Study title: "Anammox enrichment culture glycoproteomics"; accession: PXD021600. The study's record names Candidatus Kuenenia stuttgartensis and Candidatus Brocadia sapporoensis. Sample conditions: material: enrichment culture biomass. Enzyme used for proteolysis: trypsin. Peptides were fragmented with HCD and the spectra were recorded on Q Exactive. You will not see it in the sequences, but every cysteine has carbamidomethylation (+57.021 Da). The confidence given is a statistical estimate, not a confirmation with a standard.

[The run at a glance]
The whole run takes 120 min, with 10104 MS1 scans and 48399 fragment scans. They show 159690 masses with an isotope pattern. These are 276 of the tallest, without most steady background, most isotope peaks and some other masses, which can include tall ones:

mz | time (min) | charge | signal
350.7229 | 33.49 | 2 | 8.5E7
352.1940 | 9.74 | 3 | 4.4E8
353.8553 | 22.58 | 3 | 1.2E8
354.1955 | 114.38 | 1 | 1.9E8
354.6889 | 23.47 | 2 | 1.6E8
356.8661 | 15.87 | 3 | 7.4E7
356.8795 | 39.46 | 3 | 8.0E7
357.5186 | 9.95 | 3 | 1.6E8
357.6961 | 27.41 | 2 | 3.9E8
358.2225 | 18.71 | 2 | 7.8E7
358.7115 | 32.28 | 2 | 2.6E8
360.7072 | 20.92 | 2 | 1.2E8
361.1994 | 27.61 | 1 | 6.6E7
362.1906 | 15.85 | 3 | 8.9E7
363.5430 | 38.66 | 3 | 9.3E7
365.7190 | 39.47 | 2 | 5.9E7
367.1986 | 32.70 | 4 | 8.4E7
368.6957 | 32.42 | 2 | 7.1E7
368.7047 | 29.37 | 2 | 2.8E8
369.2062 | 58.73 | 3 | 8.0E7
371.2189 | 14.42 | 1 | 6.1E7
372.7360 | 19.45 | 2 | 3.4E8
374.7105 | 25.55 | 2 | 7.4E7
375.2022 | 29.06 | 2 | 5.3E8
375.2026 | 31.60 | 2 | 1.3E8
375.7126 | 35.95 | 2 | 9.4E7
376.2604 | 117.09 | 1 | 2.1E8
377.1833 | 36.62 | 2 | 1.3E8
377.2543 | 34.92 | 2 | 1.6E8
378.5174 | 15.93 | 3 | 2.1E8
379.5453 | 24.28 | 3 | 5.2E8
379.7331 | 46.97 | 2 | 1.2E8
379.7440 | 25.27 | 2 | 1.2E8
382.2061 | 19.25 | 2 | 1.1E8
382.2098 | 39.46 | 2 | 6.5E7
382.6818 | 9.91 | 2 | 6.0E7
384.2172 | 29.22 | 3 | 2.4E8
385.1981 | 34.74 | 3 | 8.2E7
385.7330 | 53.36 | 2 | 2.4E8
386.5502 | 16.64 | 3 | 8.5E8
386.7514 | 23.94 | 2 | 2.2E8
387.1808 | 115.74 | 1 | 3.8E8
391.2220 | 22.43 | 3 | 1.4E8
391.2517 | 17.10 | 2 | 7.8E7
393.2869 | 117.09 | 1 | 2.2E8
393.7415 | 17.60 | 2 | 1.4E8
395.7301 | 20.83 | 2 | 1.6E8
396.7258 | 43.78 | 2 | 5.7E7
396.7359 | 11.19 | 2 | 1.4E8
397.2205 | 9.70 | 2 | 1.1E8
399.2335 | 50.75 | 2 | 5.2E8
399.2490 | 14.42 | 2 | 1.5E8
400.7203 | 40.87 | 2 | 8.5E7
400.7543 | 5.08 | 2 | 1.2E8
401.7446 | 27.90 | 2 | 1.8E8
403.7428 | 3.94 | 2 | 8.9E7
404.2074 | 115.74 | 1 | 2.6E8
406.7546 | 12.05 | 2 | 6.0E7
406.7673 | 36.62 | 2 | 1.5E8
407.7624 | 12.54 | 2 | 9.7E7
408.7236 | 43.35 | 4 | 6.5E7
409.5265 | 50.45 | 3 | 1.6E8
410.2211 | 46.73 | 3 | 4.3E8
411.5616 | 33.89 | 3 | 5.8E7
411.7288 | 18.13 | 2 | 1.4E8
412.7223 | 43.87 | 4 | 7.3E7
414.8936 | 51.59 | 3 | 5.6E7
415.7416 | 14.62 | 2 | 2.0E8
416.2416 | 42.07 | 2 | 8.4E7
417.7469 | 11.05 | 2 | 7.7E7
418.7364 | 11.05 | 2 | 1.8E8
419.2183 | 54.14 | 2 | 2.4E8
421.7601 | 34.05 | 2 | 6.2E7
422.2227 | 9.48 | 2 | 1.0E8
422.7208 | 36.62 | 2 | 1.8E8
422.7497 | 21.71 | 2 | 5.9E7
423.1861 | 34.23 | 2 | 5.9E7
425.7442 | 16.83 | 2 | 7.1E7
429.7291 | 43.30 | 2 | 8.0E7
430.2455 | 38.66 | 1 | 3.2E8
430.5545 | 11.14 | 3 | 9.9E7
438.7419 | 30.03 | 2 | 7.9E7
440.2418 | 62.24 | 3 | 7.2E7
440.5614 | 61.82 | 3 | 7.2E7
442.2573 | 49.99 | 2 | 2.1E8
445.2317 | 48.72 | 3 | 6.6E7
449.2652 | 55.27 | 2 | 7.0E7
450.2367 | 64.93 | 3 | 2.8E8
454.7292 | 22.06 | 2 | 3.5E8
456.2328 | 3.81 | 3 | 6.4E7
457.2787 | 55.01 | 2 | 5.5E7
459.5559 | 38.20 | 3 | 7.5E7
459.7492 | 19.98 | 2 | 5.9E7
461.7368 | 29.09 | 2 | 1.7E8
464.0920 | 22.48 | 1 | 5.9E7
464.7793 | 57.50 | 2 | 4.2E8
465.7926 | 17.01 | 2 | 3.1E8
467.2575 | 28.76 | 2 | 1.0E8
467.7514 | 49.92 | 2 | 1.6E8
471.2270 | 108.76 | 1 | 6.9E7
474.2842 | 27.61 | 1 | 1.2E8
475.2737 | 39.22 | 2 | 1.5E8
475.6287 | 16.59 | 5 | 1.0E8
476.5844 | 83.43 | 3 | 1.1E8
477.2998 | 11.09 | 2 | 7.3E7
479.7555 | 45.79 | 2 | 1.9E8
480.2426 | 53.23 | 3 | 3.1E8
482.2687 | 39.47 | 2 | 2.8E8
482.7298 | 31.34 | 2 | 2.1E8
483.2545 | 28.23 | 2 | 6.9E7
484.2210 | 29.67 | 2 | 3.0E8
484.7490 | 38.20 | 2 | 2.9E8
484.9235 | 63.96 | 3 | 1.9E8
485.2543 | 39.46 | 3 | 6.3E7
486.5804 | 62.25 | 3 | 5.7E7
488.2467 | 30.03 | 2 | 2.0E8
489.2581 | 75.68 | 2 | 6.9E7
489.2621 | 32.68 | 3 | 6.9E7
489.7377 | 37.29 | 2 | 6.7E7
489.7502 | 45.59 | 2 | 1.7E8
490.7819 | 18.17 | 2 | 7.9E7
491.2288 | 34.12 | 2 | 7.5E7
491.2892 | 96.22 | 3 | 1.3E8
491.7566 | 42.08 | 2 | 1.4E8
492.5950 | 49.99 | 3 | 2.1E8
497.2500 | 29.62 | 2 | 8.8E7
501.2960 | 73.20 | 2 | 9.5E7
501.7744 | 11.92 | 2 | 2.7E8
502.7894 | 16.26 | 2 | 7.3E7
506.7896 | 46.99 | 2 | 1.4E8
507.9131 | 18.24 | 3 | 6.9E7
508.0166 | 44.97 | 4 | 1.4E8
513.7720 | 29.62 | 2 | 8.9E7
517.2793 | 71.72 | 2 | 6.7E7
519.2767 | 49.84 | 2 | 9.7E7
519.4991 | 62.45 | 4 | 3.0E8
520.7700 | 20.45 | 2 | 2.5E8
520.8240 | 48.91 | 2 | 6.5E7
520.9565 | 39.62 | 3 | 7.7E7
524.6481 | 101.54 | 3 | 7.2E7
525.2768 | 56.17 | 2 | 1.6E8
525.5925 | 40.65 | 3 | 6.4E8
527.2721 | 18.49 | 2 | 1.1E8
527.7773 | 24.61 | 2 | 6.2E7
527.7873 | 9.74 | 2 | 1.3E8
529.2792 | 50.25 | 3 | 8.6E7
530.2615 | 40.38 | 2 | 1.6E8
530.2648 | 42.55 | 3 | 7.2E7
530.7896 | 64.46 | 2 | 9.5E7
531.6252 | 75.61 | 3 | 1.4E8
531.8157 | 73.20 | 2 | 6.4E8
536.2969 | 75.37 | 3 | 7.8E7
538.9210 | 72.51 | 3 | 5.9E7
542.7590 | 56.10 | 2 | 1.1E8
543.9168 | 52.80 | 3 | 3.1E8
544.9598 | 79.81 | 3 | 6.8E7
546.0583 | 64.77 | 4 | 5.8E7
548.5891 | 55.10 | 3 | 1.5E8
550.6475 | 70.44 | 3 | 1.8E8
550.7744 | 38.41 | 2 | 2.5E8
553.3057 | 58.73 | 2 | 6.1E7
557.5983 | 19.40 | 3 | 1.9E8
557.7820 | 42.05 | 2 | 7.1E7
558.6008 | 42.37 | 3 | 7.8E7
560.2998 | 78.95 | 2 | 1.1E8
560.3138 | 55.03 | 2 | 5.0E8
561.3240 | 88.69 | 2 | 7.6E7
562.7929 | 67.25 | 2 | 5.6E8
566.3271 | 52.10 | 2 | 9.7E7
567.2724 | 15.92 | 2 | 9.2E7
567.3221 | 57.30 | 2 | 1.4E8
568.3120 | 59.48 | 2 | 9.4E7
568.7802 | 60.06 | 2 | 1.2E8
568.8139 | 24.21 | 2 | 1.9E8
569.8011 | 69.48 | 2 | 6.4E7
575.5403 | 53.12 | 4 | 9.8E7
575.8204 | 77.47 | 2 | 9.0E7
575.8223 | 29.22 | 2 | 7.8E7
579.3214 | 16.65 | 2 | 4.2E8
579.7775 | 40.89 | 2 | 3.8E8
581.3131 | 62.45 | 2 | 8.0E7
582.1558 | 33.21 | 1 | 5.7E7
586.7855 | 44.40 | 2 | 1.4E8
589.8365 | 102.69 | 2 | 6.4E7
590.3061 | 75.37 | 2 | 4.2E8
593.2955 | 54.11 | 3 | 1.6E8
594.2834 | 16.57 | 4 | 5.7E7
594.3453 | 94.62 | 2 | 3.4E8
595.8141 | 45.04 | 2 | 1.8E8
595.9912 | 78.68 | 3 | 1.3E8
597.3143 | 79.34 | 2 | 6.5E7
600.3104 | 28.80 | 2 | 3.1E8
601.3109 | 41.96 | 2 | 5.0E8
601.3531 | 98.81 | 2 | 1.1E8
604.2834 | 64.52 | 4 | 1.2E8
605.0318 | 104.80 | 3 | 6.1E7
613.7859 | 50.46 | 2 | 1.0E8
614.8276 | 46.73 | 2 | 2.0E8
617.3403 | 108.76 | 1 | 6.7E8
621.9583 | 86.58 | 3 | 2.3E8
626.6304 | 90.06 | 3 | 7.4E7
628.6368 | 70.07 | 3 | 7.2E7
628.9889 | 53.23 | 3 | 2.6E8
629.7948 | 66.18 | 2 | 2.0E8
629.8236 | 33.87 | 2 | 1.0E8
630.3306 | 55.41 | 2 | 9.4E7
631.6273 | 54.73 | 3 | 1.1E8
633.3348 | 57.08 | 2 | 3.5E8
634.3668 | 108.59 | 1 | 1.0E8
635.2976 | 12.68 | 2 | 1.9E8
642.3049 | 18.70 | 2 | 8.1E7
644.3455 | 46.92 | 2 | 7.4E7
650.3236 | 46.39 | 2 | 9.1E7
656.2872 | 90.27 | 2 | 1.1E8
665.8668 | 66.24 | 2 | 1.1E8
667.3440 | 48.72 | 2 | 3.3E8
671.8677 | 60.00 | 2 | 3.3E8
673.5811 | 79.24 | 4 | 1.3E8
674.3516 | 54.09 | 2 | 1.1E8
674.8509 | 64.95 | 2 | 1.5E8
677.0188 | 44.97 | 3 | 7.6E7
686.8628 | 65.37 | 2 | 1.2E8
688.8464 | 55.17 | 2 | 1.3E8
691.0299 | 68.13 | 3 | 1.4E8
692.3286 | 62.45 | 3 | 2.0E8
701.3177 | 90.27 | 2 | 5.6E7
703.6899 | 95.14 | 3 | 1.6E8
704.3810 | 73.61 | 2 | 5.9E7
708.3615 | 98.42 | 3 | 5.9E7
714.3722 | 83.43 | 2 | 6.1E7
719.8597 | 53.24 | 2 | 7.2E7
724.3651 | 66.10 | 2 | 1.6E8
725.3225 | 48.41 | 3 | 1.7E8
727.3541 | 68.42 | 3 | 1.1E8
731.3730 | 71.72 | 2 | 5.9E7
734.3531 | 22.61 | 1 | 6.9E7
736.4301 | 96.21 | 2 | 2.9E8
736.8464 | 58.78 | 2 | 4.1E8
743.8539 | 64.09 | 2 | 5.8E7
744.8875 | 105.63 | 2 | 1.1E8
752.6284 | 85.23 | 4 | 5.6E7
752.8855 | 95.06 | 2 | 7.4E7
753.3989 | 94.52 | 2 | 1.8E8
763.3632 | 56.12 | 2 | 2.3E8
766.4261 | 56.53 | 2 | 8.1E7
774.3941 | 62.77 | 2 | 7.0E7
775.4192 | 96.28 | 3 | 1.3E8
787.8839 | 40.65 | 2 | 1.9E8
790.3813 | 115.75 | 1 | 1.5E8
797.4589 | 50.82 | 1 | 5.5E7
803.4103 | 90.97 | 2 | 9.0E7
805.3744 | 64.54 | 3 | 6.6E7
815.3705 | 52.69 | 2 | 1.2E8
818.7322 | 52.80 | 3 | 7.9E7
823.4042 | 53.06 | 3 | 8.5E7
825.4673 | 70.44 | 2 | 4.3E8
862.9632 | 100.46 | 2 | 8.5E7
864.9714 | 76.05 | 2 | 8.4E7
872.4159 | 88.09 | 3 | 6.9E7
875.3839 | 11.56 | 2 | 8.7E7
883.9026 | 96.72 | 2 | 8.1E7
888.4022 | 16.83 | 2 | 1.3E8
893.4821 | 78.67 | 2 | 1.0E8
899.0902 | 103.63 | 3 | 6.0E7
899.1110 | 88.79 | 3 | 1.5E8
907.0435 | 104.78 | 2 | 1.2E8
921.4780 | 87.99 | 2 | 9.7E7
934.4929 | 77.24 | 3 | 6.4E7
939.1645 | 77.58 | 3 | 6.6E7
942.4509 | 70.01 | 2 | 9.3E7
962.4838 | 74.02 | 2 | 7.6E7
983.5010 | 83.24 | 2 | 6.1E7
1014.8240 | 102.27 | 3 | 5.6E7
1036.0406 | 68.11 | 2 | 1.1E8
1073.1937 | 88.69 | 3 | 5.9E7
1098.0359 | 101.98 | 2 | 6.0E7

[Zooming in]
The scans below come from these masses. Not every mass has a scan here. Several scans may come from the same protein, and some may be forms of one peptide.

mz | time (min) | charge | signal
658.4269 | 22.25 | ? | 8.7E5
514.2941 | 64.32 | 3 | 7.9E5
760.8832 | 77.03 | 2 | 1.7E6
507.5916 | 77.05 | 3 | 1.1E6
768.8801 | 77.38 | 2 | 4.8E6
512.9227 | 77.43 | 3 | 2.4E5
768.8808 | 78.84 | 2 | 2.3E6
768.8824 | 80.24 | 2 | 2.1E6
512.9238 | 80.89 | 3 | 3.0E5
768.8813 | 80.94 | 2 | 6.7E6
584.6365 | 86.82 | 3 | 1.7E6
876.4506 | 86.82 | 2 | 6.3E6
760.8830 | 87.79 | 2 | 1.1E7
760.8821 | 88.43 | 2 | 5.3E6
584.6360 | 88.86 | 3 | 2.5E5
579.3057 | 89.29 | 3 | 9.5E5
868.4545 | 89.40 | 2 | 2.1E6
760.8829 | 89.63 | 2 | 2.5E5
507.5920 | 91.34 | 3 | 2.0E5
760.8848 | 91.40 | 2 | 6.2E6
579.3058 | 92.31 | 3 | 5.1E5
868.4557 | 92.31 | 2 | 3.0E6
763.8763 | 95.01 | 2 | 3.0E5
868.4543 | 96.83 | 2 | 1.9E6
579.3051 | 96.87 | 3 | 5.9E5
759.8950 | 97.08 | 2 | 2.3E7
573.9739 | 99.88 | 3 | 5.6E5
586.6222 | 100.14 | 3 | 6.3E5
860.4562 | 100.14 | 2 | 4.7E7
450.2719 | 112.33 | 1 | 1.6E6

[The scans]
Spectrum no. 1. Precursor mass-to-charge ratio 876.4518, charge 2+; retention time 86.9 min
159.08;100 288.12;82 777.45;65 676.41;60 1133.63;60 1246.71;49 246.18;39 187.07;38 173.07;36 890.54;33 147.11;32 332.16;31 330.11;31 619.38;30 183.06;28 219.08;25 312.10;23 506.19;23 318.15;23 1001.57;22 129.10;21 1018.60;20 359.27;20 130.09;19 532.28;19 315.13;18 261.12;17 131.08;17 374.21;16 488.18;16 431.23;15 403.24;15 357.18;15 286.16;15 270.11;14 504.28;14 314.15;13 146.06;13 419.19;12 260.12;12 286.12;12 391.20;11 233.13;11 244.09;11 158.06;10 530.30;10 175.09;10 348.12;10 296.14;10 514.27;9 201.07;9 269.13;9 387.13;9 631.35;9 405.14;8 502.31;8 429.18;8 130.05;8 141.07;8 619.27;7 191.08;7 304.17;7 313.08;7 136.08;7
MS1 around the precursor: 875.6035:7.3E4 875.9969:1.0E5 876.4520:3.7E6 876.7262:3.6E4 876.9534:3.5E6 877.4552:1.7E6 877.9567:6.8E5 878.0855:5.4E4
Assignments: 147.11 y1, 246.18 y2, 359.27 y3, 619.38 y5, 676.41 y6, 777.45 y7, 890.54 y8, 1018.60 y9, 1133.63 y10, 1246.71 y11, 159.08 b2, 288.12 b3, 506.19 b4, 619.27 b5, 129.10 y1-H2O, 130.09 y1-NH3, 1001.57 y9-NH3, 141.07 b2-H2O, 270.11 b3-H2O, 488.18 b4-H2O, 131.08 a2, 260.12 a3, 187.07 internal GE, 233.13 internal PY-CO, 244.09 internal DQ, 261.12 internal PY, 304.17 internal W[+31.9898]L-CO, 318.15 internal GPY, 330.11 internal EW[+31.9898]-H2O, 332.16 internal W[+31.9898]L, 348.12 internal EW[+31.9898], 357.18 internal LDQ, 374.21 internal PYI, 387.13 internal GEW[+31.9898]-H2O, 405.14 internal GEW[+31.9898], 419.19 internal TGPY, 431.23 internal GPYI, 136.08 immonium Y
Best hit: TGEW[+31.9898]LDQLTGPYIVK [probable]
Source protein: Hydrazine dehydrogenase (kustc0694, Q1PW30, Kuenenia stuttgartiensis)

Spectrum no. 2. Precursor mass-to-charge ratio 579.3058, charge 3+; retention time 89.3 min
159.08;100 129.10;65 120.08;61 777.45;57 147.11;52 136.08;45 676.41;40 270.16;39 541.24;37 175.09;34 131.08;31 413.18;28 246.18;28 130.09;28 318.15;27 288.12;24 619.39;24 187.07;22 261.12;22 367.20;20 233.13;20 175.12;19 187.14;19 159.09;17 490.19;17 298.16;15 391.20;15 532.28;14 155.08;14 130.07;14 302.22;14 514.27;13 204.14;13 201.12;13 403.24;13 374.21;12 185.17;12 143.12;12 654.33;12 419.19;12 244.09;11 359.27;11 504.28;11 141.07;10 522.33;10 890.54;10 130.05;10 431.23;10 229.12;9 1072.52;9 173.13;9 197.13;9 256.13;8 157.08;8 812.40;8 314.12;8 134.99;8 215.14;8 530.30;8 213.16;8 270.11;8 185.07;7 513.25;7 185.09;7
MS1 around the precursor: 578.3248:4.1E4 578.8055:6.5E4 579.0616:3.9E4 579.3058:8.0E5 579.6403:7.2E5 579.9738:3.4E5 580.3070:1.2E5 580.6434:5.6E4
Against scan 1, the neutral mass is about 15.99 Da lighter. The peaks in common include that scan's b3, y1, y2, y3, y5, y6, y7 and y8. Moved by the same mass: scan 1's b4 to 490.19.
Assignments: 147.11 y1, 246.18 y2, 359.27 y3, 522.33 y4, 619.39 y5, 676.41 y6, 777.45 y7, 890.54 y8, 159.08 b2, 288.12 b3, 490.19 b4, 129.10 y1-H2O, 130.09 y1-NH3, 141.07 b2-H2O, 270.11 b3-H2O, 131.08 a2, 256.13 internal TGP, 318.15 internal GPY, 374.21 internal PYI, 419.19 internal TGPY, 431.23 internal GPYI, 136.08 immonium Y, 159.09 immonium W
Best hit: TGEW[+15.9949]LDQLTGPYIVK [probable]
Source protein: Hydrazine dehydrogenase (kustc0694, Q1PW30, Kuenenia stuttgartiensis)

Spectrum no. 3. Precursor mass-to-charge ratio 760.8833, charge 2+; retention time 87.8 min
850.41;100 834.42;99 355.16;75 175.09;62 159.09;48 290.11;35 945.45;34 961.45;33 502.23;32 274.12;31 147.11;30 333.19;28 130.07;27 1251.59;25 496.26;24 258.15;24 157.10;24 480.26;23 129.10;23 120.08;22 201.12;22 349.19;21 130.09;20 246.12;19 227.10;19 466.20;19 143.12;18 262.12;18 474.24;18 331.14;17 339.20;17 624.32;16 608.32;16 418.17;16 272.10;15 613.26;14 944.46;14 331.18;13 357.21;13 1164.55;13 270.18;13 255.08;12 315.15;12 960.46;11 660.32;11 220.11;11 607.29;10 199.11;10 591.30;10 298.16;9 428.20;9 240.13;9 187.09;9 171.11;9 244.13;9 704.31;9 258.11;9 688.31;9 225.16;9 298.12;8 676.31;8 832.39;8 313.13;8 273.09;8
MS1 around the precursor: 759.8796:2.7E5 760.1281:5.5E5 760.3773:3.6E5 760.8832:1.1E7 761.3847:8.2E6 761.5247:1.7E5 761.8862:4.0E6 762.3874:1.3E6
Assignments: 147.11 y1, 349.19 y2, 496.26 y3, 624.32 y4, 850.41 y6, 1164.55 y8, 1251.59 y9, 157.10 b2, 270.18 b3, 357.21 b4, 130.09 y1-NH3, 331.18 y2-H2O, 607.29 y4-NH3, 960.46 y7-H2O, 961.45 y7-NH3, 339.20 b4-H2O, 129.10 a2, 240.13 internal GIS-H2O, 258.15 internal GIS, 355.16 internal QPE, 502.23 internal PEQF, 704.31 internal PEQFW[+15.9949], 120.08 immonium F, 159.09 immonium W
Best hit: VGISWQPEQFW[+15.9949]K [favoured]
Source protein: Hydrazine dehydrogenase (kustc0694, Q1PW30, Kuenenia stuttgartiensis), if the peptide is right

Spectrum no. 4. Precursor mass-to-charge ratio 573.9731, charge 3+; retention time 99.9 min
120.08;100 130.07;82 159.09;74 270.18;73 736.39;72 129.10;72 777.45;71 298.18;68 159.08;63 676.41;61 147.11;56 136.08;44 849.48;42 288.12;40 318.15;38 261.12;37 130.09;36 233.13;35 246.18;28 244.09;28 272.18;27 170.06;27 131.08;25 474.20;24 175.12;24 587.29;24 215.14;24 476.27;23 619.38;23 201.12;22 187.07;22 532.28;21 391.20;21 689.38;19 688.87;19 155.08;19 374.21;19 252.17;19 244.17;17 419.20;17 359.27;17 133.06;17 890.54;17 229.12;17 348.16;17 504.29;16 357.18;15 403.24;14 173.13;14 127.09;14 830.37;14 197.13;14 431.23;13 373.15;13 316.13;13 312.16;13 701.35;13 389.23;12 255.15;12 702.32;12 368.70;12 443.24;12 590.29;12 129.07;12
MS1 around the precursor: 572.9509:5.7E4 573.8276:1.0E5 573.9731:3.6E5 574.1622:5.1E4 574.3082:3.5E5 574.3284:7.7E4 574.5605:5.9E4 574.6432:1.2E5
Against scan 2, this peptide measures about 16.00 Da lighter. The peaks in common include scan 2's b3, y1, y2, y3, y5, y6, y7 and y8. Moved by the same mass: scan 2's b4 to 474.20.
Assignments: 147.11 y1, 246.18 y2, 359.27 y3, 619.38 y5, 676.41 y6, 777.45 y7, 389.23 y7^2, 890.54 y8, 159.08 b2, 288.12 b3, 474.20 b4, 587.29 b5, 830.37 b7, 129.10 y1-H2O, 130.09 y1-NH3, 131.08 a2, 318.15 internal GPY, 357.18 internal LDQ, 373.15 internal GEW, 374.21 internal PYI, 419.20 internal TGPY, 431.23 internal GPYI, 136.08 immonium Y, 159.09 immonium W
Best hit: TGEWLDQLTGPYIVK [secure]
Source protein: Hydrazine dehydrogenase (kustc0694, Q1PW30, Kuenenia stuttgartiensis)

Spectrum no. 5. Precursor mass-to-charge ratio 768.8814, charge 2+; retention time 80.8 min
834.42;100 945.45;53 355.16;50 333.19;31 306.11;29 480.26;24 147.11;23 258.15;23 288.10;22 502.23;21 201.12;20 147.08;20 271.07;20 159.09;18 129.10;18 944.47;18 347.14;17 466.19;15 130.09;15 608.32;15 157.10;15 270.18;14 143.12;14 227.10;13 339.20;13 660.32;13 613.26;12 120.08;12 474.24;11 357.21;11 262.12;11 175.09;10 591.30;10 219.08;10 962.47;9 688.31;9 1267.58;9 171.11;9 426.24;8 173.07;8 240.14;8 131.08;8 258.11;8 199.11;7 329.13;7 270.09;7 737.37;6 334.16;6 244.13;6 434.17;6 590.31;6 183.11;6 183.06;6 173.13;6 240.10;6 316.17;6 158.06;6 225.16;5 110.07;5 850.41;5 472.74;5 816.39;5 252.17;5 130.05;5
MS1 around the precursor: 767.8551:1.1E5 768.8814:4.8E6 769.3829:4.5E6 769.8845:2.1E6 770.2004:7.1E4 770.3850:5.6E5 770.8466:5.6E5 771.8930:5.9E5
Assignments: 147.11 y1, 333.19 y2, 480.26 y3, 608.32 y4, 737.37 y5, 834.42 y6, 962.47 y7, 1267.58 y9, 157.10 b2, 270.18 b3, 357.21 b4, 130.09 y1-NH3, 316.17 y2-NH3, 590.31 y4-H2O, 591.30 y4-NH3, 944.47 y7-H2O, 945.45 y7-NH3, 472.74 y7-H2O^2, 252.17 b3-H2O, 339.20 b4-H2O, 129.10 a2, 143.12 internal GI-CO, 171.11 internal GI, 173.13 internal IS-CO, 183.11 internal IS-H2O, 199.11 internal PE-CO, 201.12 internal IS, 227.10 internal PE, 240.10 internal EQ-H2O, 240.14 internal GIS-H2O, 258.11 internal EQ, 258.15 internal GIS, 288.10 internal SW[+31.9898]-H2O, 306.11 internal SW[+31.9898], 334.16 internal FW, 347.14 internal W[+31.9898]Q, 355.16 internal QPE, 434.17 internal SW[+31.9898]Q, 502.23 internal PEQF, 688.31 internal PEQFW, 120.08 immonium F, 159.09 immonium W
Best hit: VGISW[+31.9898]QPEQFWK [probable]
Source protein: Hydrazine dehydrogenase (kustc0694, Q1PW30, Kuenenia stuttgartiensis)

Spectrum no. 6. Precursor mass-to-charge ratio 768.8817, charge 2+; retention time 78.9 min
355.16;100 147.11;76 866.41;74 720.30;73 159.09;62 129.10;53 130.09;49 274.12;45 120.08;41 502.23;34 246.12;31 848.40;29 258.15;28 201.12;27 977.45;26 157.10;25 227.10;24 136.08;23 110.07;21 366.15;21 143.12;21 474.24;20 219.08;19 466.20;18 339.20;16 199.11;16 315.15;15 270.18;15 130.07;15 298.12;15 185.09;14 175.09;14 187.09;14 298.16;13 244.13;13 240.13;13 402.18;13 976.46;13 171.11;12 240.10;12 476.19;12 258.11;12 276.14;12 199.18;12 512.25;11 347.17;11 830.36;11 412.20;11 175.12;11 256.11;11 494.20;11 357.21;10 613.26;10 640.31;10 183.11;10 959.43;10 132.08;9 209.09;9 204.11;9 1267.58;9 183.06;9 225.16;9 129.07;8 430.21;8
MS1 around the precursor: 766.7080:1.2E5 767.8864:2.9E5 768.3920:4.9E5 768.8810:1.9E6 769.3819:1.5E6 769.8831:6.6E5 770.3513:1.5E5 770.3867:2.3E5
Same precursor as scan 5, but 2 min earlier. A modification may sit on another residue here, which would move the fragments between the two sites. The peaks in common include scan 5's b2, b3, b4, y1 and y9.
Assignments: 147.11 y1, 512.25 y3, 640.31 y4, 866.41 y6, 1267.58 y9, 157.10 b2, 270.18 b3, 357.21 b4, 130.09 y1-NH3, 347.17 y2-H2O, 848.40 y6-H2O, 976.46 y7-H2O, 977.45 y7-NH3, 339.20 b4-H2O, 129.10 a2, 240.13 internal GIS-H2O, 258.15 internal GIS, 355.16 internal QPE, 402.18 internal SWQ, 412.20 internal WQP, 502.23 internal PEQF, 720.30 internal PEQFW[+31.9898], 120.08 immonium F, 159.09 immonium W
Best hit: VGISWQPEQFW[+31.9898]K [probable]
Source protein: Hydrazine dehydrogenase (kustc0694, Q1PW30, Kuenenia stuttgartiensis)

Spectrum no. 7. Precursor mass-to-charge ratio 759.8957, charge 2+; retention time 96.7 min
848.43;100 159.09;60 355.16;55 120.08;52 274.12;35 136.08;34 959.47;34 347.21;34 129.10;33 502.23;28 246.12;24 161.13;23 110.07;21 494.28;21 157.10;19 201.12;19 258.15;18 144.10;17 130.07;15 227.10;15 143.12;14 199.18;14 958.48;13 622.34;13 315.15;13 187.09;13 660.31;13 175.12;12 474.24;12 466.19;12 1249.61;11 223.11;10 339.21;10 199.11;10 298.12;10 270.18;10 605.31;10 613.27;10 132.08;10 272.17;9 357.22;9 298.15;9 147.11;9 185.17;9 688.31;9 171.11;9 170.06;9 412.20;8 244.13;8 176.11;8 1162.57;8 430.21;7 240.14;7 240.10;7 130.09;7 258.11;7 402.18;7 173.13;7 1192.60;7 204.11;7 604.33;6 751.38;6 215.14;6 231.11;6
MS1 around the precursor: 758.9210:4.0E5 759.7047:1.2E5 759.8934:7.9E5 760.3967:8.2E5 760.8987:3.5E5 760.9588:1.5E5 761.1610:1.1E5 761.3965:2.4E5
Assignments: none
Best hit: no confident match

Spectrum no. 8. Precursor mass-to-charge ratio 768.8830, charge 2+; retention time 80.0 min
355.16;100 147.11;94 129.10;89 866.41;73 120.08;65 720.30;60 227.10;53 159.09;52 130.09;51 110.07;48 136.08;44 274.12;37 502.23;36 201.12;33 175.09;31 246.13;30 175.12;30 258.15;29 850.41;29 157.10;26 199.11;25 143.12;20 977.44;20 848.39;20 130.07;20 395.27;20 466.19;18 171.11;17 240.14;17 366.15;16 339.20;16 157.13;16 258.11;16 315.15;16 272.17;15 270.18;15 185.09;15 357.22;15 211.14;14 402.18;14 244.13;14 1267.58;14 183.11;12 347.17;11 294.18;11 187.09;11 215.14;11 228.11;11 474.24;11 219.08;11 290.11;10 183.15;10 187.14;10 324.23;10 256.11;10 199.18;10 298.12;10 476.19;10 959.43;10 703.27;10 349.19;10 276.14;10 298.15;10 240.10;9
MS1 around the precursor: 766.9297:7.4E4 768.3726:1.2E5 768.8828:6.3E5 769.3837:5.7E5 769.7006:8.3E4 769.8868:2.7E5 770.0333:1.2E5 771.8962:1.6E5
Assignments: 147.11 y1, 866.41 y6, 1267.58 y9, 157.10 b2, 270.18 b3, 357.22 b4, 130.09 y1-NH3, 347.17 y2-H2O, 848.39 y6-H2O, 977.44 y7-NH3, 339.20 b4-H2O, 129.10 a2, 240.14 internal GIS-H2O, 258.15 internal GIS, 355.16 internal QPE, 402.18 internal SWQ, 502.23 internal PEQF, 720.30 internal PEQFW[+31.9898], 120.08 immonium F, 159.09 immonium W
Best hit: VGISWQPEQFW[+31.9898]K [uncertain]
Source protein: Hydrazine dehydrogenase (kustc0694, Q1PW30, Kuenenia stuttgartiensis), if the peptide is right

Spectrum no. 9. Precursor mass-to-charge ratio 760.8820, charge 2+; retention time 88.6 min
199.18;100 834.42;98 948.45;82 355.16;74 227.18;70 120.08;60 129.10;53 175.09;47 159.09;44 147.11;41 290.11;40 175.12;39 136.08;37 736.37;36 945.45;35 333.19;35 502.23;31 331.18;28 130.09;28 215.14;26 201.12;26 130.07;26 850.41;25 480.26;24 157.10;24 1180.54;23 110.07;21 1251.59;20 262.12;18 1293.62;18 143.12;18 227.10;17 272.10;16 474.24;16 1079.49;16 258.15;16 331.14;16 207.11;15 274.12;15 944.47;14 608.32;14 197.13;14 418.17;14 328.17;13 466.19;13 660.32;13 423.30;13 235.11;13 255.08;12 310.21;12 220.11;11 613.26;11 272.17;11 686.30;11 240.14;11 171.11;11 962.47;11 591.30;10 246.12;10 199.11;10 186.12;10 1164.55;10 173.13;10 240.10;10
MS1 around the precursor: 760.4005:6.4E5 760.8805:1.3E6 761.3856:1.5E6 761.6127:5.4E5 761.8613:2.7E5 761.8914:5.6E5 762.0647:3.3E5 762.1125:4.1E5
Compared with scan 5, the neutral mass is about 16.00 Da lighter. Recurring here: scan 5's b2, y1, y2, y3, y4 and y6. Shifted by that mass: scan 5's y9 to 1251.59.
Assignments: 147.11 y1, 333.19 y2, 480.26 y3, 608.32 y4, 834.42 y6, 1164.55 y8, 1251.59 y9, 157.10 b2, 130.09 y1-NH3, 591.30 y4-NH3, 944.47 y7-H2O, 945.45 y7-NH3, 129.10 a2, 240.14 internal GIS-H2O, 258.15 internal GIS, 355.16 internal QPE, 418.17 internal SW[+15.9949]Q, 502.23 internal PEQF, 120.08 immonium F, 159.09 immonium W
Best hit: VGISW[+15.9949]QPEQFWK [favoured]
Source protein: Hydrazine dehydrogenase (kustc0694, Q1PW30, Kuenenia stuttgartiensis), if the peptide is right

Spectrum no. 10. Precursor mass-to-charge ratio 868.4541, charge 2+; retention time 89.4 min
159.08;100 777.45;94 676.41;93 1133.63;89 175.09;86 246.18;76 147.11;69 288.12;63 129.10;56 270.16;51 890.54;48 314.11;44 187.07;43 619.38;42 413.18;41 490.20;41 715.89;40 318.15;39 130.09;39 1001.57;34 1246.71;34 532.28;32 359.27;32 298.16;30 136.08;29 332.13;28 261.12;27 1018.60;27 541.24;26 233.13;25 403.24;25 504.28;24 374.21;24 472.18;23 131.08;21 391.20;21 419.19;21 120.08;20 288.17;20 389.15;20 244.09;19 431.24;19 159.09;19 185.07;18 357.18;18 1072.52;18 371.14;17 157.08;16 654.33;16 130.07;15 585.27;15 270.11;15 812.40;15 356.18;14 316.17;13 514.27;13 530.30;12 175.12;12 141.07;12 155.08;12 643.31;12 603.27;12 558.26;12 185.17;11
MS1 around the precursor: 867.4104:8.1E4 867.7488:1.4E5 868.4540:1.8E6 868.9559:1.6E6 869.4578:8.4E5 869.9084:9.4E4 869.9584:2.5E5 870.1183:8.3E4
Same neutral mass as scan 2, in a different charge state and at about the same time. Recurring here: scan 2's b4, y1, y2, y3, y5, y6, y7 and y8.
Assignments: 147.11 y1, 246.18 y2, 359.27 y3, 619.38 y5, 676.41 y6, 777.45 y7, 890.54 y8, 1018.60 y9, 1133.63 y10, 1246.71 y11, 159.08 b2, 288.12 b3, 490.20 b4, 129.10 y1-H2O, 130.09 y1-NH3, 1001.57 y9-NH3, 715.89 y12-H2O^2, 141.07 b2-H2O, 270.11 b3-H2O, 472.18 b4-H2O, 585.27 b5-H2O, 131.08 a2, 155.08 internal GP, 187.07 internal GE, 233.13 internal PY-CO, 244.09 internal DQ, 261.12 internal PY, 314.11 internal EW[+15.9949]-H2O, 316.17 internal W[+15.9949]L, 318.15 internal GPY, 332.13 internal EW[+15.9949], 357.18 internal LDQ, 371.14 internal GEW[+15.9949]-H2O, 374.21 internal PYI, 389.15 internal GEW[+15.9949], 419.19 internal TGPY, 136.08 immonium Y, 159.09 immonium W
Best hit: TGEW[+15.9949]LDQLTGPYIVK [probable]
Source protein: Hydrazine dehydrogenase (kustc0694, Q1PW30, Kuenenia stuttgartiensis)

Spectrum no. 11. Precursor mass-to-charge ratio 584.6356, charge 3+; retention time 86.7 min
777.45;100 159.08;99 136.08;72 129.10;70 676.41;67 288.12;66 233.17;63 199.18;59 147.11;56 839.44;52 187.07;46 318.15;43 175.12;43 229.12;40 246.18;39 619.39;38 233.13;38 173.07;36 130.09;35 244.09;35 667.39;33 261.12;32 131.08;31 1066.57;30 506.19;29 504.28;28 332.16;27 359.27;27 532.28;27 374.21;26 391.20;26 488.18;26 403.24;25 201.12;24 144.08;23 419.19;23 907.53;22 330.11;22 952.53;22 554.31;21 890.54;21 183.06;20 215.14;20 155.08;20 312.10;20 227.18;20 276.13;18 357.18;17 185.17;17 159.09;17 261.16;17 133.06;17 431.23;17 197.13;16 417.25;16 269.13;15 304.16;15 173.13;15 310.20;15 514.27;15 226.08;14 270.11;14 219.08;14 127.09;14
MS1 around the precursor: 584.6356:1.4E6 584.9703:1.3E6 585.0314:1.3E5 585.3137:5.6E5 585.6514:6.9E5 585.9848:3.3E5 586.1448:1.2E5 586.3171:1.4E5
The same neutral mass as scan 1, at another charge and at about the same time. Recurring here: scan 1's b4, y1, y2, y3, y5, y6, y7 and y8.
Assignments: 147.11 y1, 246.18 y2, 359.27 y3, 619.39 y5, 310.20 y5^2, 676.41 y6, 777.45 y7, 890.54 y8, 159.08 b2, 288.12 b3, 506.19 b4, 129.10 y1-H2O, 130.09 y1-NH3, 270.11 b3-H2O, 488.18 b4-H2O, 131.08 a2, 318.15 internal GPY, 357.18 internal LDQ, 374.21 internal PYI, 419.19 internal TGPY, 431.23 internal GPYI, 136.08 immonium Y, 159.09 immonium W
Best hit: TGEW[+31.9898]LDQLTGPYIVK [probable]
Source protein: Hydrazine dehydrogenase (kustc0694, Q1PW30, Kuenenia stuttgartiensis)

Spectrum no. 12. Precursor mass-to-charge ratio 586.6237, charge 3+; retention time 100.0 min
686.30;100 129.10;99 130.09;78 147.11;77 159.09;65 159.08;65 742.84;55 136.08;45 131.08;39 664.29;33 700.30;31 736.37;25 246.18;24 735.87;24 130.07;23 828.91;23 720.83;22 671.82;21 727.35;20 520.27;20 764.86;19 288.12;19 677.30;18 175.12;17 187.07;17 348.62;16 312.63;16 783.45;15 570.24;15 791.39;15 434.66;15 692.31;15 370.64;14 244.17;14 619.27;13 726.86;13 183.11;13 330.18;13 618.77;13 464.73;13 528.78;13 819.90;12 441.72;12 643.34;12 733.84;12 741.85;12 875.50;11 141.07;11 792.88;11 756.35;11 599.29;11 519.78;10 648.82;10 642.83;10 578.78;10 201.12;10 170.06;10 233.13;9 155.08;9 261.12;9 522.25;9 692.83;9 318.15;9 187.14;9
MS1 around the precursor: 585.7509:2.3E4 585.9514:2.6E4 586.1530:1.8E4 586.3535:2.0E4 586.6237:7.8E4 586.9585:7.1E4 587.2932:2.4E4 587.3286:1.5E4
Assignments: 147.11 y1, 246.18 y2, 642.83 y11^2, 735.87 y12^2, 828.91 y14^2, 159.08 b2, 288.12 b3, 129.10 y1-H2O, 130.09 y1-NH3, 726.86 y12-H2O^2, 727.35 y12-NH3^2, 791.39 y13-H2O^2, 819.90 y14-H2O^2, 141.07 b2-H2O, 131.08 a2, 318.15 internal GPY, 136.08 immonium Y, 159.09 immonium W, 736.37 y12^2 isotope
Best hit: TGEWLDQLTGPYIVK with a potassium ion in place of a proton (+37.956 Da) (unlocalised) [uncertain]
Source protein: Hydrazine dehydrogenase (kustc0694, Q1PW30, Kuenenia stuttgartiensis), if the peptide is right

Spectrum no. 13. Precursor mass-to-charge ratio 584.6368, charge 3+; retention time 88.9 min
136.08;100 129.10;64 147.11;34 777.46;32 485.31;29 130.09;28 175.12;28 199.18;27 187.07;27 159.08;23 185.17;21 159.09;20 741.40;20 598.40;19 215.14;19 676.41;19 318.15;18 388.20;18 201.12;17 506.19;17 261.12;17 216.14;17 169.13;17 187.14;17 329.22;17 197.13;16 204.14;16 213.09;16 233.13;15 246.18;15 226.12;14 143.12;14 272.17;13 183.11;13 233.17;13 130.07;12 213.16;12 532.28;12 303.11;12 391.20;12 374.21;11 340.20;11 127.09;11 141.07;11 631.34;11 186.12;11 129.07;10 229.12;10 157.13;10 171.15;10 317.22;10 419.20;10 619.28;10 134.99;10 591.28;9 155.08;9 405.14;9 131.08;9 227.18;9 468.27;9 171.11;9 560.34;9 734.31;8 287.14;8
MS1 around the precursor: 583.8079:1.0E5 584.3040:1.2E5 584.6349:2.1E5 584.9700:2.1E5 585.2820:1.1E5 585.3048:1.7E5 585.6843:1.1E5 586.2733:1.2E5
Same neutral mass as scan 1, in a different charge state, but 2 min later. The peaks in common include scan 1's b2, b4, b5, y1, y2, y6 and y7.
Assignments: 147.11 y1, 246.18 y2, 676.41 y6, 777.46 y7, 159.08 b2, 506.19 b4, 619.28 b5, 734.31 b6, 129.10 y1-H2O, 130.09 y1-NH3, 141.07 b2-H2O, 131.08 a2, 591.28 a5, 318.15 internal GPY, 374.21 internal PYI, 405.14 internal GEW[+31.9898], 419.20 internal TGPY, 136.08 immonium Y, 159.09 immonium W
Best hit: TGEW[+31.9898]LDQLTGPYIVK [probable]
Source protein: Hydrazine dehydrogenase (kustc0694, Q1PW30, Kuenenia stuttgartiensis)

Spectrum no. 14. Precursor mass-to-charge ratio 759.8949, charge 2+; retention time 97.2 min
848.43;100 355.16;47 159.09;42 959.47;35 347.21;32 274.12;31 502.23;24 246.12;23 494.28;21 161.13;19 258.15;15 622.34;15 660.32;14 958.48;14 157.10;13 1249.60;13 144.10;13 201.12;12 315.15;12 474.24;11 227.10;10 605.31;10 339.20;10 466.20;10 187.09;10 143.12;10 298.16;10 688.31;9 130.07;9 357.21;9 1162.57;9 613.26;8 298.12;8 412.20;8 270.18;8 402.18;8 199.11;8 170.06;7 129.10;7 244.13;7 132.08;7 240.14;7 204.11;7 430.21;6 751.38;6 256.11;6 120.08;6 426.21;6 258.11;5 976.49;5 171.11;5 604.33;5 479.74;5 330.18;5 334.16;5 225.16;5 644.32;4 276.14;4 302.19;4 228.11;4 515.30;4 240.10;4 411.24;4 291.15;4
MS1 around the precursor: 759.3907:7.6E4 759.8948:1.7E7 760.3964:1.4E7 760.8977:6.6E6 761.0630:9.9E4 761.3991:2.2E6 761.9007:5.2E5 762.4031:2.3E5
Assignments: none
Best hit: unknown

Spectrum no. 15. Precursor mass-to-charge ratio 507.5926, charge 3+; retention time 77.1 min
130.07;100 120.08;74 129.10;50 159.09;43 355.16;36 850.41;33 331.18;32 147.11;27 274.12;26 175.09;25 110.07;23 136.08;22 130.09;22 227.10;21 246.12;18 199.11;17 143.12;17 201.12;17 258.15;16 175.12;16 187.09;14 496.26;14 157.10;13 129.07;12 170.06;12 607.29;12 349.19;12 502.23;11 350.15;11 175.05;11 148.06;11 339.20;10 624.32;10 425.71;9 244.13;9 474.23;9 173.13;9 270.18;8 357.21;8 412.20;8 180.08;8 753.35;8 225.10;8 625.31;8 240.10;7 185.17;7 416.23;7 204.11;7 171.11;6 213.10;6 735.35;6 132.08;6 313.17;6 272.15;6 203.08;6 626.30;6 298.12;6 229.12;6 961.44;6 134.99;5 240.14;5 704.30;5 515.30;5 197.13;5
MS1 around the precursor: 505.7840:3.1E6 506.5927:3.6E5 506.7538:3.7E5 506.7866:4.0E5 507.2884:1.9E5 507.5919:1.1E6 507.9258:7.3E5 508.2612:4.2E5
Against scan 5, this peptide measures about 15.99 Da lighter. Shared peaks include that scan's b2, b3, b4 and y1.
Assignments: 147.11 y1, 349.19 y2, 496.26 y3, 624.32 y4, 850.41 y6, 425.71 y6^2, 626.30 y9^2, 157.10 b2, 270.18 b3, 357.21 b4, 130.09 y1-NH3, 331.18 y2-H2O, 607.29 y4-NH3, 735.35 y5-H2O, 961.44 y7-NH3, 339.20 b4-H2O, 129.10 a2, 240.14 internal GIS-H2O, 258.15 internal GIS, 355.16 internal QPE, 412.20 internal WQP, 502.23 internal PEQF, 704.30 internal PEQFW[+15.9949], 120.08 immonium F, 159.09 immonium W
Best hit: VGISWQPEQFW[+15.9949]K [probable]
Source protein: Hydrazine dehydrogenase (kustc0694, Q1PW30, Kuenenia stuttgartiensis)

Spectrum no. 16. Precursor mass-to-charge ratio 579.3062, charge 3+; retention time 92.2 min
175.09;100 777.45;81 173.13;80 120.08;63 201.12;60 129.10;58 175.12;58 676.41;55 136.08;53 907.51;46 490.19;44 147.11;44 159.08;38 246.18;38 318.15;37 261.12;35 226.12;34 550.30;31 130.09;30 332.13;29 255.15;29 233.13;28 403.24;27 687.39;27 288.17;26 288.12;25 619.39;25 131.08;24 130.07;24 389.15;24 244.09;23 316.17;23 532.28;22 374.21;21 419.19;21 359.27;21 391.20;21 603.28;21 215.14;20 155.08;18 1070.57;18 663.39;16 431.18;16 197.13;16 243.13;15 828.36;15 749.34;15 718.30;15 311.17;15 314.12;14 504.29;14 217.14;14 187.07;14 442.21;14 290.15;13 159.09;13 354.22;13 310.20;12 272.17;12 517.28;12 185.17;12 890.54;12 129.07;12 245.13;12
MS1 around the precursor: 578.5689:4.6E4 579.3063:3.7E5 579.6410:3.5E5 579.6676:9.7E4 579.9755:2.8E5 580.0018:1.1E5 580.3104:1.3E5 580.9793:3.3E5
Same precursor as scan 2, but 3 min later. Shared peaks include that scan's b4, y1, y2, y3, y5, y6, y7 and y8.
Assignments: 147.11 y1, 246.18 y2, 359.27 y3, 619.39 y5, 310.20 y5^2, 676.41 y6, 777.45 y7, 890.54 y8, 159.08 b2, 288.12 b3, 490.19 b4, 603.28 b5, 718.30 b6, 129.10 y1-H2O, 130.09 y1-NH3, 828.36 b7-H2O, 131.08 a2, 318.15 internal GPY, 374.21 internal PYI, 389.15 internal GEW[+15.9949], 419.19 internal TGPY, 136.08 immonium Y, 159.09 immonium W
Best hit: TGEW[+15.9949]LDQLTGPYIVK [probable]
Source protein: Hydrazine dehydrogenase (kustc0694, Q1PW30, Kuenenia stuttgartiensis)

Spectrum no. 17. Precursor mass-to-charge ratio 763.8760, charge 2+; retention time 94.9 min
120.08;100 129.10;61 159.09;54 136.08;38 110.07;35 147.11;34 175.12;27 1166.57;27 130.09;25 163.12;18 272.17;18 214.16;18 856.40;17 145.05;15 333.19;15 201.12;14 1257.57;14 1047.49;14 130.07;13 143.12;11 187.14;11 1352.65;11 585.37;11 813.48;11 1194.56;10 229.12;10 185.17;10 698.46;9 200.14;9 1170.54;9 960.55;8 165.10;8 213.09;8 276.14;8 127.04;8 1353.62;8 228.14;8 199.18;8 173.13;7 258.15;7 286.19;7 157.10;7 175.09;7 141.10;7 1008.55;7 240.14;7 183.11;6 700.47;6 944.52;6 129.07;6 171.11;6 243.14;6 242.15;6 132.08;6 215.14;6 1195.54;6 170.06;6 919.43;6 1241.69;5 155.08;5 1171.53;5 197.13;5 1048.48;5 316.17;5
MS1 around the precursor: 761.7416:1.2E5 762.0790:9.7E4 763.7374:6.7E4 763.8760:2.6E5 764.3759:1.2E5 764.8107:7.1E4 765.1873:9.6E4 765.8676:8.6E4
Against scan 15, the neutral mass is about 5.98 Da heavier. Shared peaks include that scan's b2 and y1. Shifted by that mass: that scan's y6 to 856.40.
Assignments: 147.11 y1, 333.19 y2, 856.40 y6, 1170.54 y8, 1257.57 y9, 157.10 b2, 919.43 b8, 1047.49 b9, 1194.56 b10, 130.09 y1-NH3, 316.17 y2-NH3, 1352.65 y10-H2O, 1353.62 y10-NH3, 129.10 a2, 1166.57 a10, 143.12 internal GI-CO, 171.11 internal GI, 173.13 internal IS-CO, 183.11 internal IS-H2O, 201.12 internal IS, 240.14 internal GIS-H2O, 258.15 internal GIS, 276.14 internal QF, 120.08 immonium F, 159.09 immonium W
Best hit: VGISWQPEQFWK, carrying a sodium ion in place of a proton (+21.982 Da) at an undetermined site [probable]
Source protein: Hydrazine dehydrogenase (kustc0694, Q1PW30, Kuenenia stuttgartiensis)

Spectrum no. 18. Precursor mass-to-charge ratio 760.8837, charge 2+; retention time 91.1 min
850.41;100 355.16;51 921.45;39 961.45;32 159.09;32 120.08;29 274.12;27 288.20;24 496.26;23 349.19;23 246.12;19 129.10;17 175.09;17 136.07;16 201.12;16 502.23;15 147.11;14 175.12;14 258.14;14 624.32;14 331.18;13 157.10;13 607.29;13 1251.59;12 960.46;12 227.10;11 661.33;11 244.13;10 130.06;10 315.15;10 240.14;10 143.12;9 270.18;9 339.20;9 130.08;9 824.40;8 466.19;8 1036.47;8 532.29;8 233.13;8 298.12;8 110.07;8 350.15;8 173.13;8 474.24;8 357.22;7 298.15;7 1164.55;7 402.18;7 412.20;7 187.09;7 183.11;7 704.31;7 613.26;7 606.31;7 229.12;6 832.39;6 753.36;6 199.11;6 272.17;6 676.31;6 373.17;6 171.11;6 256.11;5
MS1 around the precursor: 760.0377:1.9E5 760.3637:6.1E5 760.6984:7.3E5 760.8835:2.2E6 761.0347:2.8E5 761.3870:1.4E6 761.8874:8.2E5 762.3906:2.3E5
Same neutral mass as scan 15, in a different charge state, but 14 min later. Shared peaks include that scan's b2, b3, b4, y1, y2, y3, y4 and y6.
Assignments: 147.11 y1, 349.19 y2, 496.26 y3, 624.32 y4, 753.36 y5, 850.41 y6, 1164.55 y8, 1251.59 y9, 157.10 b2, 270.18 b3, 357.22 b4, 130.08 y1-NH3, 331.18 y2-H2O, 606.31 y4-H2O, 607.29 y4-NH3, 960.46 y7-H2O, 961.45 y7-NH3, 339.20 b4-H2O, 129.10 a2, 171.11 internal GI, 173.13 internal IS-CO, 183.11 internal IS-H2O, 199.11 internal PE-CO, 201.12 internal IS, 227.10 internal PE, 240.14 internal GIS-H2O, 246.12 internal SW-CO, 256.11 internal SW-H2O, 258.14 internal GIS, 274.12 internal SW, 315.15 internal WQ, 350.15 internal FW[+15.9949], 355.16 internal QPE, 412.20 internal WQP, 502.23 internal PEQF, 704.31 internal PEQFW[+15.9949], 120.08 immonium F, 159.09 immonium W
Best hit: VGISWQPEQFW[+15.9949]K [probable]
Source protein: Hydrazine dehydrogenase (kustc0694, Q1PW30, Kuenenia stuttgartiensis)

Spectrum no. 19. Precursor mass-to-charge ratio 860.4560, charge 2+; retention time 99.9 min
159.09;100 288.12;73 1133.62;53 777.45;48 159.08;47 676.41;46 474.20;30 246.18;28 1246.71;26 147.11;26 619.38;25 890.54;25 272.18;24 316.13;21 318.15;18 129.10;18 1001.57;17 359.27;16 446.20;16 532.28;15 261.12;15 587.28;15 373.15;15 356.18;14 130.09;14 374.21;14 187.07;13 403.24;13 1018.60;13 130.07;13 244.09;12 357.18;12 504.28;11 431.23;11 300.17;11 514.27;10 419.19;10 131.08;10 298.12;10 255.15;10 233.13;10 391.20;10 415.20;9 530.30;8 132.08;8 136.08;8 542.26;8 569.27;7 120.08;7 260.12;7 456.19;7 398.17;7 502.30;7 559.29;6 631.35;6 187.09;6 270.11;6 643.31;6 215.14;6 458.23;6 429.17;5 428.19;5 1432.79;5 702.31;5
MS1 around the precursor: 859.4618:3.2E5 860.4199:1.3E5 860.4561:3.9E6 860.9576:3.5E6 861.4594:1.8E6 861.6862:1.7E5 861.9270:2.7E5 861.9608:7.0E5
The same neutral mass as scan 4, in a different charge state and at about the same time. The peaks in common include scan 4's b5, y1, y2, y3, y5, y6, y7 and y8.
Assignments: 147.11 y1, 246.18 y2, 359.27 y3, 619.38 y5, 676.41 y6, 777.45 y7, 890.54 y8, 1018.60 y9, 1133.62 y10, 1246.71 y11, 1432.79 y12, 159.08 b2, 288.12 b3, 474.20 b4, 587.28 b5, 702.31 b6, 129.10 y1-H2O, 130.09 y1-NH3, 1001.57 y9-NH3, 270.11 b3-H2O, 456.19 b4-H2O, 569.27 b5-H2O, 131.08 a2, 260.12 a3, 446.20 a4, 559.29 a5, 187.07 internal GE, 215.14 internal LT, 233.13 internal PY-CO, 244.09 internal DQ, 261.12 internal PY, 272.18 internal WL-CO, 298.12 internal EW-H2O, 300.17 internal WL, 316.13 internal EW, 318.15 internal GPY, 357.18 internal LDQ, 373.15 internal GEW, 374.21 internal PYI, 415.20 internal WLD, 419.19 internal TGPY, 431.23 internal GPYI, 458.23 internal DQLT, 136.08 immonium Y, 159.09 immonium W
Best hit: TGEWLDQLTGPYIVK [secure]
Source protein: Hydrazine dehydrogenase (kustc0694, Q1PW30, Kuenenia stuttgartiensis)

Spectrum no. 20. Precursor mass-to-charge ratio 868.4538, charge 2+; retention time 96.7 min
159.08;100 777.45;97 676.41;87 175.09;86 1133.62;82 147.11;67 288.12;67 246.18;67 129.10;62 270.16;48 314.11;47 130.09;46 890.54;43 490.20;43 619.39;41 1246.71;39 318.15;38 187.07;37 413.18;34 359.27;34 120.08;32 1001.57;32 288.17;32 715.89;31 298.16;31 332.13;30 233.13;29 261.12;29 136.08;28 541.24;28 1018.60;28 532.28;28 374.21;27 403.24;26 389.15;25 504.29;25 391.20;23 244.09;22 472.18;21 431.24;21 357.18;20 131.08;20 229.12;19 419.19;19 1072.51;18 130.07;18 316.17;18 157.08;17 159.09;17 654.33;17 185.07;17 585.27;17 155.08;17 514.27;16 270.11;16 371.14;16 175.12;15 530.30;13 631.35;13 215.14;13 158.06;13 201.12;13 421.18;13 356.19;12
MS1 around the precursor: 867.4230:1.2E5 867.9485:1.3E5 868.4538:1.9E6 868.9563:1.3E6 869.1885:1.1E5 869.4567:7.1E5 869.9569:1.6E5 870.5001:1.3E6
Same precursor as scan 10, but 7 min later. Shared peaks include that scan's y3, y5, y6, y7, y8, y9, y10 and y11.
Assignments: 147.11 y1, 246.18 y2, 359.27 y3, 619.39 y5, 676.41 y6, 777.45 y7, 890.54 y8, 1018.60 y9, 1133.62 y10, 1246.71 y11, 159.08 b2, 288.12 b3, 490.20 b4, 129.10 y1-H2O, 130.09 y1-NH3, 1001.57 y9-NH3, 715.89 y12-H2O^2, 270.11 b3-H2O, 472.18 b4-H2O, 585.27 b5-H2O, 131.08 a2, 155.08 internal GP, 187.07 internal GE, 201.12 internal LD-CO, 215.14 internal LT, 229.12 internal LD, 233.13 internal PY-CO, 244.09 internal DQ, 261.12 internal PY, 288.17 internal W[+15.9949]L-CO, 314.11 internal EW[+15.9949]-H2O, 316.17 internal W[+15.9949]L, 318.15 internal GPY, 332.13 internal EW[+15.9949], 357.18 internal LDQ, 371.14 internal GEW[+15.9949]-H2O, 374.21 internal PYI, 389.15 internal GEW[+15.9949], 419.19 internal TGPY, 136.08 immonium Y, 159.09 immonium W
Best hit: TGEW[+15.9949]LDQLTGPYIVK [probable]
Source protein: Hydrazine dehydrogenase (kustc0694, Q1PW30, Kuenenia stuttgartiensis)

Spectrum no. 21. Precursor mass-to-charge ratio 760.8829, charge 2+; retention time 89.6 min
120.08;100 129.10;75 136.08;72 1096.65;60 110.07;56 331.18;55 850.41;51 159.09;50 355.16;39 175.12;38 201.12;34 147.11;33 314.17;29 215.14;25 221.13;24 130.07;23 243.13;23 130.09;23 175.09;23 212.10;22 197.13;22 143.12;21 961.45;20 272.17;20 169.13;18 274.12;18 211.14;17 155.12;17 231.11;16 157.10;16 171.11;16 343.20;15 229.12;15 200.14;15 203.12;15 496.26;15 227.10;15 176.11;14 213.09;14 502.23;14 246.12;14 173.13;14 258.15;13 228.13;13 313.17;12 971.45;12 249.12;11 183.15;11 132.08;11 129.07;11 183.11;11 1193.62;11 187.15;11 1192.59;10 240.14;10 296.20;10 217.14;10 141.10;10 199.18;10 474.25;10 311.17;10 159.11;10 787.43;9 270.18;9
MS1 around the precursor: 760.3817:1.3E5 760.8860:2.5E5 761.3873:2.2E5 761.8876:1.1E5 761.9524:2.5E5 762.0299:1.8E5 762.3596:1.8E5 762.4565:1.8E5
Assignments: 147.11 y1, 496.26 y3, 850.41 y6, 157.10 b2, 270.18 b3, 130.09 y1-NH3, 331.18 y2-H2O, 961.45 y7-NH3, 129.10 a2, 240.14 internal GIS-H2O, 258.15 internal GIS, 355.16 internal QPE, 502.23 internal PEQF, 120.08 immonium F, 159.09 immonium W
Best hit: VGISWQPEQFW[+15.9949]K [uncertain]
Source protein: Hydrazine dehydrogenase (kustc0694, Q1PW30, Kuenenia stuttgartiensis), if the peptide is right

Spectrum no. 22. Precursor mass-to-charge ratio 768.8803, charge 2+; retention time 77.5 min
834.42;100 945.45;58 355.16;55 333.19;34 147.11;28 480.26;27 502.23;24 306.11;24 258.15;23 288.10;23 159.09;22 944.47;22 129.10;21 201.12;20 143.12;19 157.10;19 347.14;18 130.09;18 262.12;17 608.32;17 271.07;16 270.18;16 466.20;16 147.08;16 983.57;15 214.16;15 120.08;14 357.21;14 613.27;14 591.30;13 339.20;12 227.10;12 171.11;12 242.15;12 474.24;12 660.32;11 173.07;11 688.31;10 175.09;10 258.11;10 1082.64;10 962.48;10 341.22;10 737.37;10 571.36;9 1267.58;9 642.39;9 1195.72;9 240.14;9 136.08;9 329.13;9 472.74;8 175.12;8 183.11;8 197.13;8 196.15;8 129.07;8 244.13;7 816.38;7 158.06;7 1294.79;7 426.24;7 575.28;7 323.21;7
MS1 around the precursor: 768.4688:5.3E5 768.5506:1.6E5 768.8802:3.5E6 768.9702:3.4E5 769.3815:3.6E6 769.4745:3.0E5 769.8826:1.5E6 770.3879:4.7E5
The same precursor as scan 5, but 3 min earlier. Shared peaks include scan 5's y1, y2, y3, y4, y5, y6, y7 and y9.
Assignments: 147.11 y1, 333.19 y2, 480.26 y3, 608.32 y4, 737.37 y5, 834.42 y6, 962.48 y7, 1267.58 y9, 157.10 b2, 270.18 b3, 357.21 b4, 575.28 b5, 130.09 y1-NH3, 591.30 y4-NH3, 944.47 y7-H2O, 945.45 y7-NH3, 472.74 y7-H2O^2, 339.20 b4-H2O, 129.10 a2, 143.12 internal GI-CO, 171.11 internal GI, 183.11 internal IS-H2O, 201.12 internal IS, 227.10 internal PE, 240.14 internal GIS-H2O, 258.11 internal EQ, 258.15 internal GIS, 288.10 internal SW[+31.9898]-H2O, 306.11 internal SW[+31.9898], 347.14 internal W[+31.9898]Q, 355.16 internal QPE, 502.23 internal PEQF, 688.31 internal PEQFW, 120.08 immonium F, 159.09 immonium W
Best hit: VGISW[+31.9898]QPEQFWK [probable]
Source protein: Hydrazine dehydrogenase (kustc0694, Q1PW30, Kuenenia stuttgartiensis)

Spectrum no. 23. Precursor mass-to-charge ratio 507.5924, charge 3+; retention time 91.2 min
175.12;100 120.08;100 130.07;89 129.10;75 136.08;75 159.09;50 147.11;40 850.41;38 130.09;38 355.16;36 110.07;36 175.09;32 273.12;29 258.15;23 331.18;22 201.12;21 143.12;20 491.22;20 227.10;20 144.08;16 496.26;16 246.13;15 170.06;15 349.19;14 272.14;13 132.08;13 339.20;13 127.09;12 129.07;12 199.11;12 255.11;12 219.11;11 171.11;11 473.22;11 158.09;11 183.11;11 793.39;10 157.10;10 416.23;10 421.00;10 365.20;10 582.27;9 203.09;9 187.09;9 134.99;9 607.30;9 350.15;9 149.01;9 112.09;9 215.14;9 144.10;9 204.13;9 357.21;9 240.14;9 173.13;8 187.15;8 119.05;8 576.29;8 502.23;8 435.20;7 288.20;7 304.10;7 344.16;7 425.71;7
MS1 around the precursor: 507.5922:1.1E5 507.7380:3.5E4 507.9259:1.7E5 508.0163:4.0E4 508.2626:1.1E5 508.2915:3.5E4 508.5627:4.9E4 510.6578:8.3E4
The same precursor as scan 15, but 14 min later. Recurring here: scan 15's b2, b4, y1, y2, y3, y6 and y6^2.
Assignments: 147.11 y1, 349.19 y2, 496.26 y3, 850.41 y6, 425.71 y6^2, 157.10 b2, 357.21 b4, 130.09 y1-NH3, 331.18 y2-H2O, 339.20 b4-H2O, 129.10 a2, 240.14 internal GIS-H2O, 258.15 internal GIS, 355.16 internal QPE, 502.23 internal PEQF, 120.08 immonium F, 159.09 immonium W
Best hit: VGISWQPEQFW[+15.9949]K [probable]
Source protein: Hydrazine dehydrogenase (kustc0694, Q1PW30, Kuenenia stuttgartiensis)

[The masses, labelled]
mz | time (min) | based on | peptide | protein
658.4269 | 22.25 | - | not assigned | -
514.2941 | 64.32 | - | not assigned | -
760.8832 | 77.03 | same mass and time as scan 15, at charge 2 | VGISWQPEQFW[+15.9949]K | kustc0694
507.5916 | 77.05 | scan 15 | VGISWQPEQFW[+15.9949]K | kustc0694
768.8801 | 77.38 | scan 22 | VGISW[+31.9898]QPEQFWK | kustc0694
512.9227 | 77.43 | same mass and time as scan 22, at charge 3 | VGISW[+31.9898]QPEQFWK | kustc0694
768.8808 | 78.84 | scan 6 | VGISWQPEQFW[+31.9898]K | kustc0694
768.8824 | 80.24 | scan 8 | VGISWQPEQFW[+31.9898]K (only a guess) | kustc0694, if the peptide is right
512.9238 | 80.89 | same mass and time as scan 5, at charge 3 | VGISW[+31.9898]QPEQFWK | kustc0694
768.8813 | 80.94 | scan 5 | VGISW[+31.9898]QPEQFWK | kustc0694
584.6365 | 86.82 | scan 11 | TGEW[+31.9898]LDQLTGPYIVK | kustc0694
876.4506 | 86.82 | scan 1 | TGEW[+31.9898]LDQLTGPYIVK | kustc0694
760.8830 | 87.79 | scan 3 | VGISWQPEQFW[+15.9949]K (uncertain) | kustc0694, if the peptide is right
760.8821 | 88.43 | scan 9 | VGISW[+15.9949]QPEQFWK (uncertain) | kustc0694, if the peptide is right
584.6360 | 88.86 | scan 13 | TGEW[+31.9898]LDQLTGPYIVK | kustc0694
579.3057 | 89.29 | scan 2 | TGEW[+15.9949]LDQLTGPYIVK | kustc0694
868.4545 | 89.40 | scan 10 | TGEW[+15.9949]LDQLTGPYIVK | kustc0694
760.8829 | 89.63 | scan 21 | VGISWQPEQFW[+15.9949]K (only a guess) | kustc0694, if the peptide is right
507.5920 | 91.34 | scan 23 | VGISWQPEQFW[+15.9949]K | kustc0694
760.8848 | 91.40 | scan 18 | VGISWQPEQFW[+15.9949]K | kustc0694
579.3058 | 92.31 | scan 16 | TGEW[+15.9949]LDQLTGPYIVK | kustc0694
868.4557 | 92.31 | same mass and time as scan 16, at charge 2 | TGEW[+15.9949]LDQLTGPYIVK | kustc0694
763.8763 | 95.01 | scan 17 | VGISWQPEQFWK with a sodium ion in place of a proton (+21.982 Da); the site is not settled | kustc0694
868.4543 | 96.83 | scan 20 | TGEW[+15.9949]LDQLTGPYIVK | kustc0694
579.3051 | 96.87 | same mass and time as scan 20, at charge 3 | TGEW[+15.9949]LDQLTGPYIVK | kustc0694
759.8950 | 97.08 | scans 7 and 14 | not assigned | -
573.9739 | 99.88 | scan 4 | TGEWLDQLTGPYIVK | kustc0694
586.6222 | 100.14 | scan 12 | TGEWLDQLTGPYIVK, carrying a potassium ion in place of a proton (+37.956 Da) at an undetermined site (only a guess) | kustc0694, if the peptide is right
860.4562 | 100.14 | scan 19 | TGEWLDQLTGPYIVK | kustc0694
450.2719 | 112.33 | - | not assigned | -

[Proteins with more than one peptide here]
- Scans 1, 2, 4, 5, 6, 10, 11, 13, 15, 16, 17, 18, 19, 20, 22 and 23: 2 peptides of Hydrazine dehydrogenase (kustc0694, Q1PW30, Kuenenia stuttgartiensis). These scans cover residues 493-519 of its 582 residues. Scans 3, 8, 9, 12 and 21 may belong here too.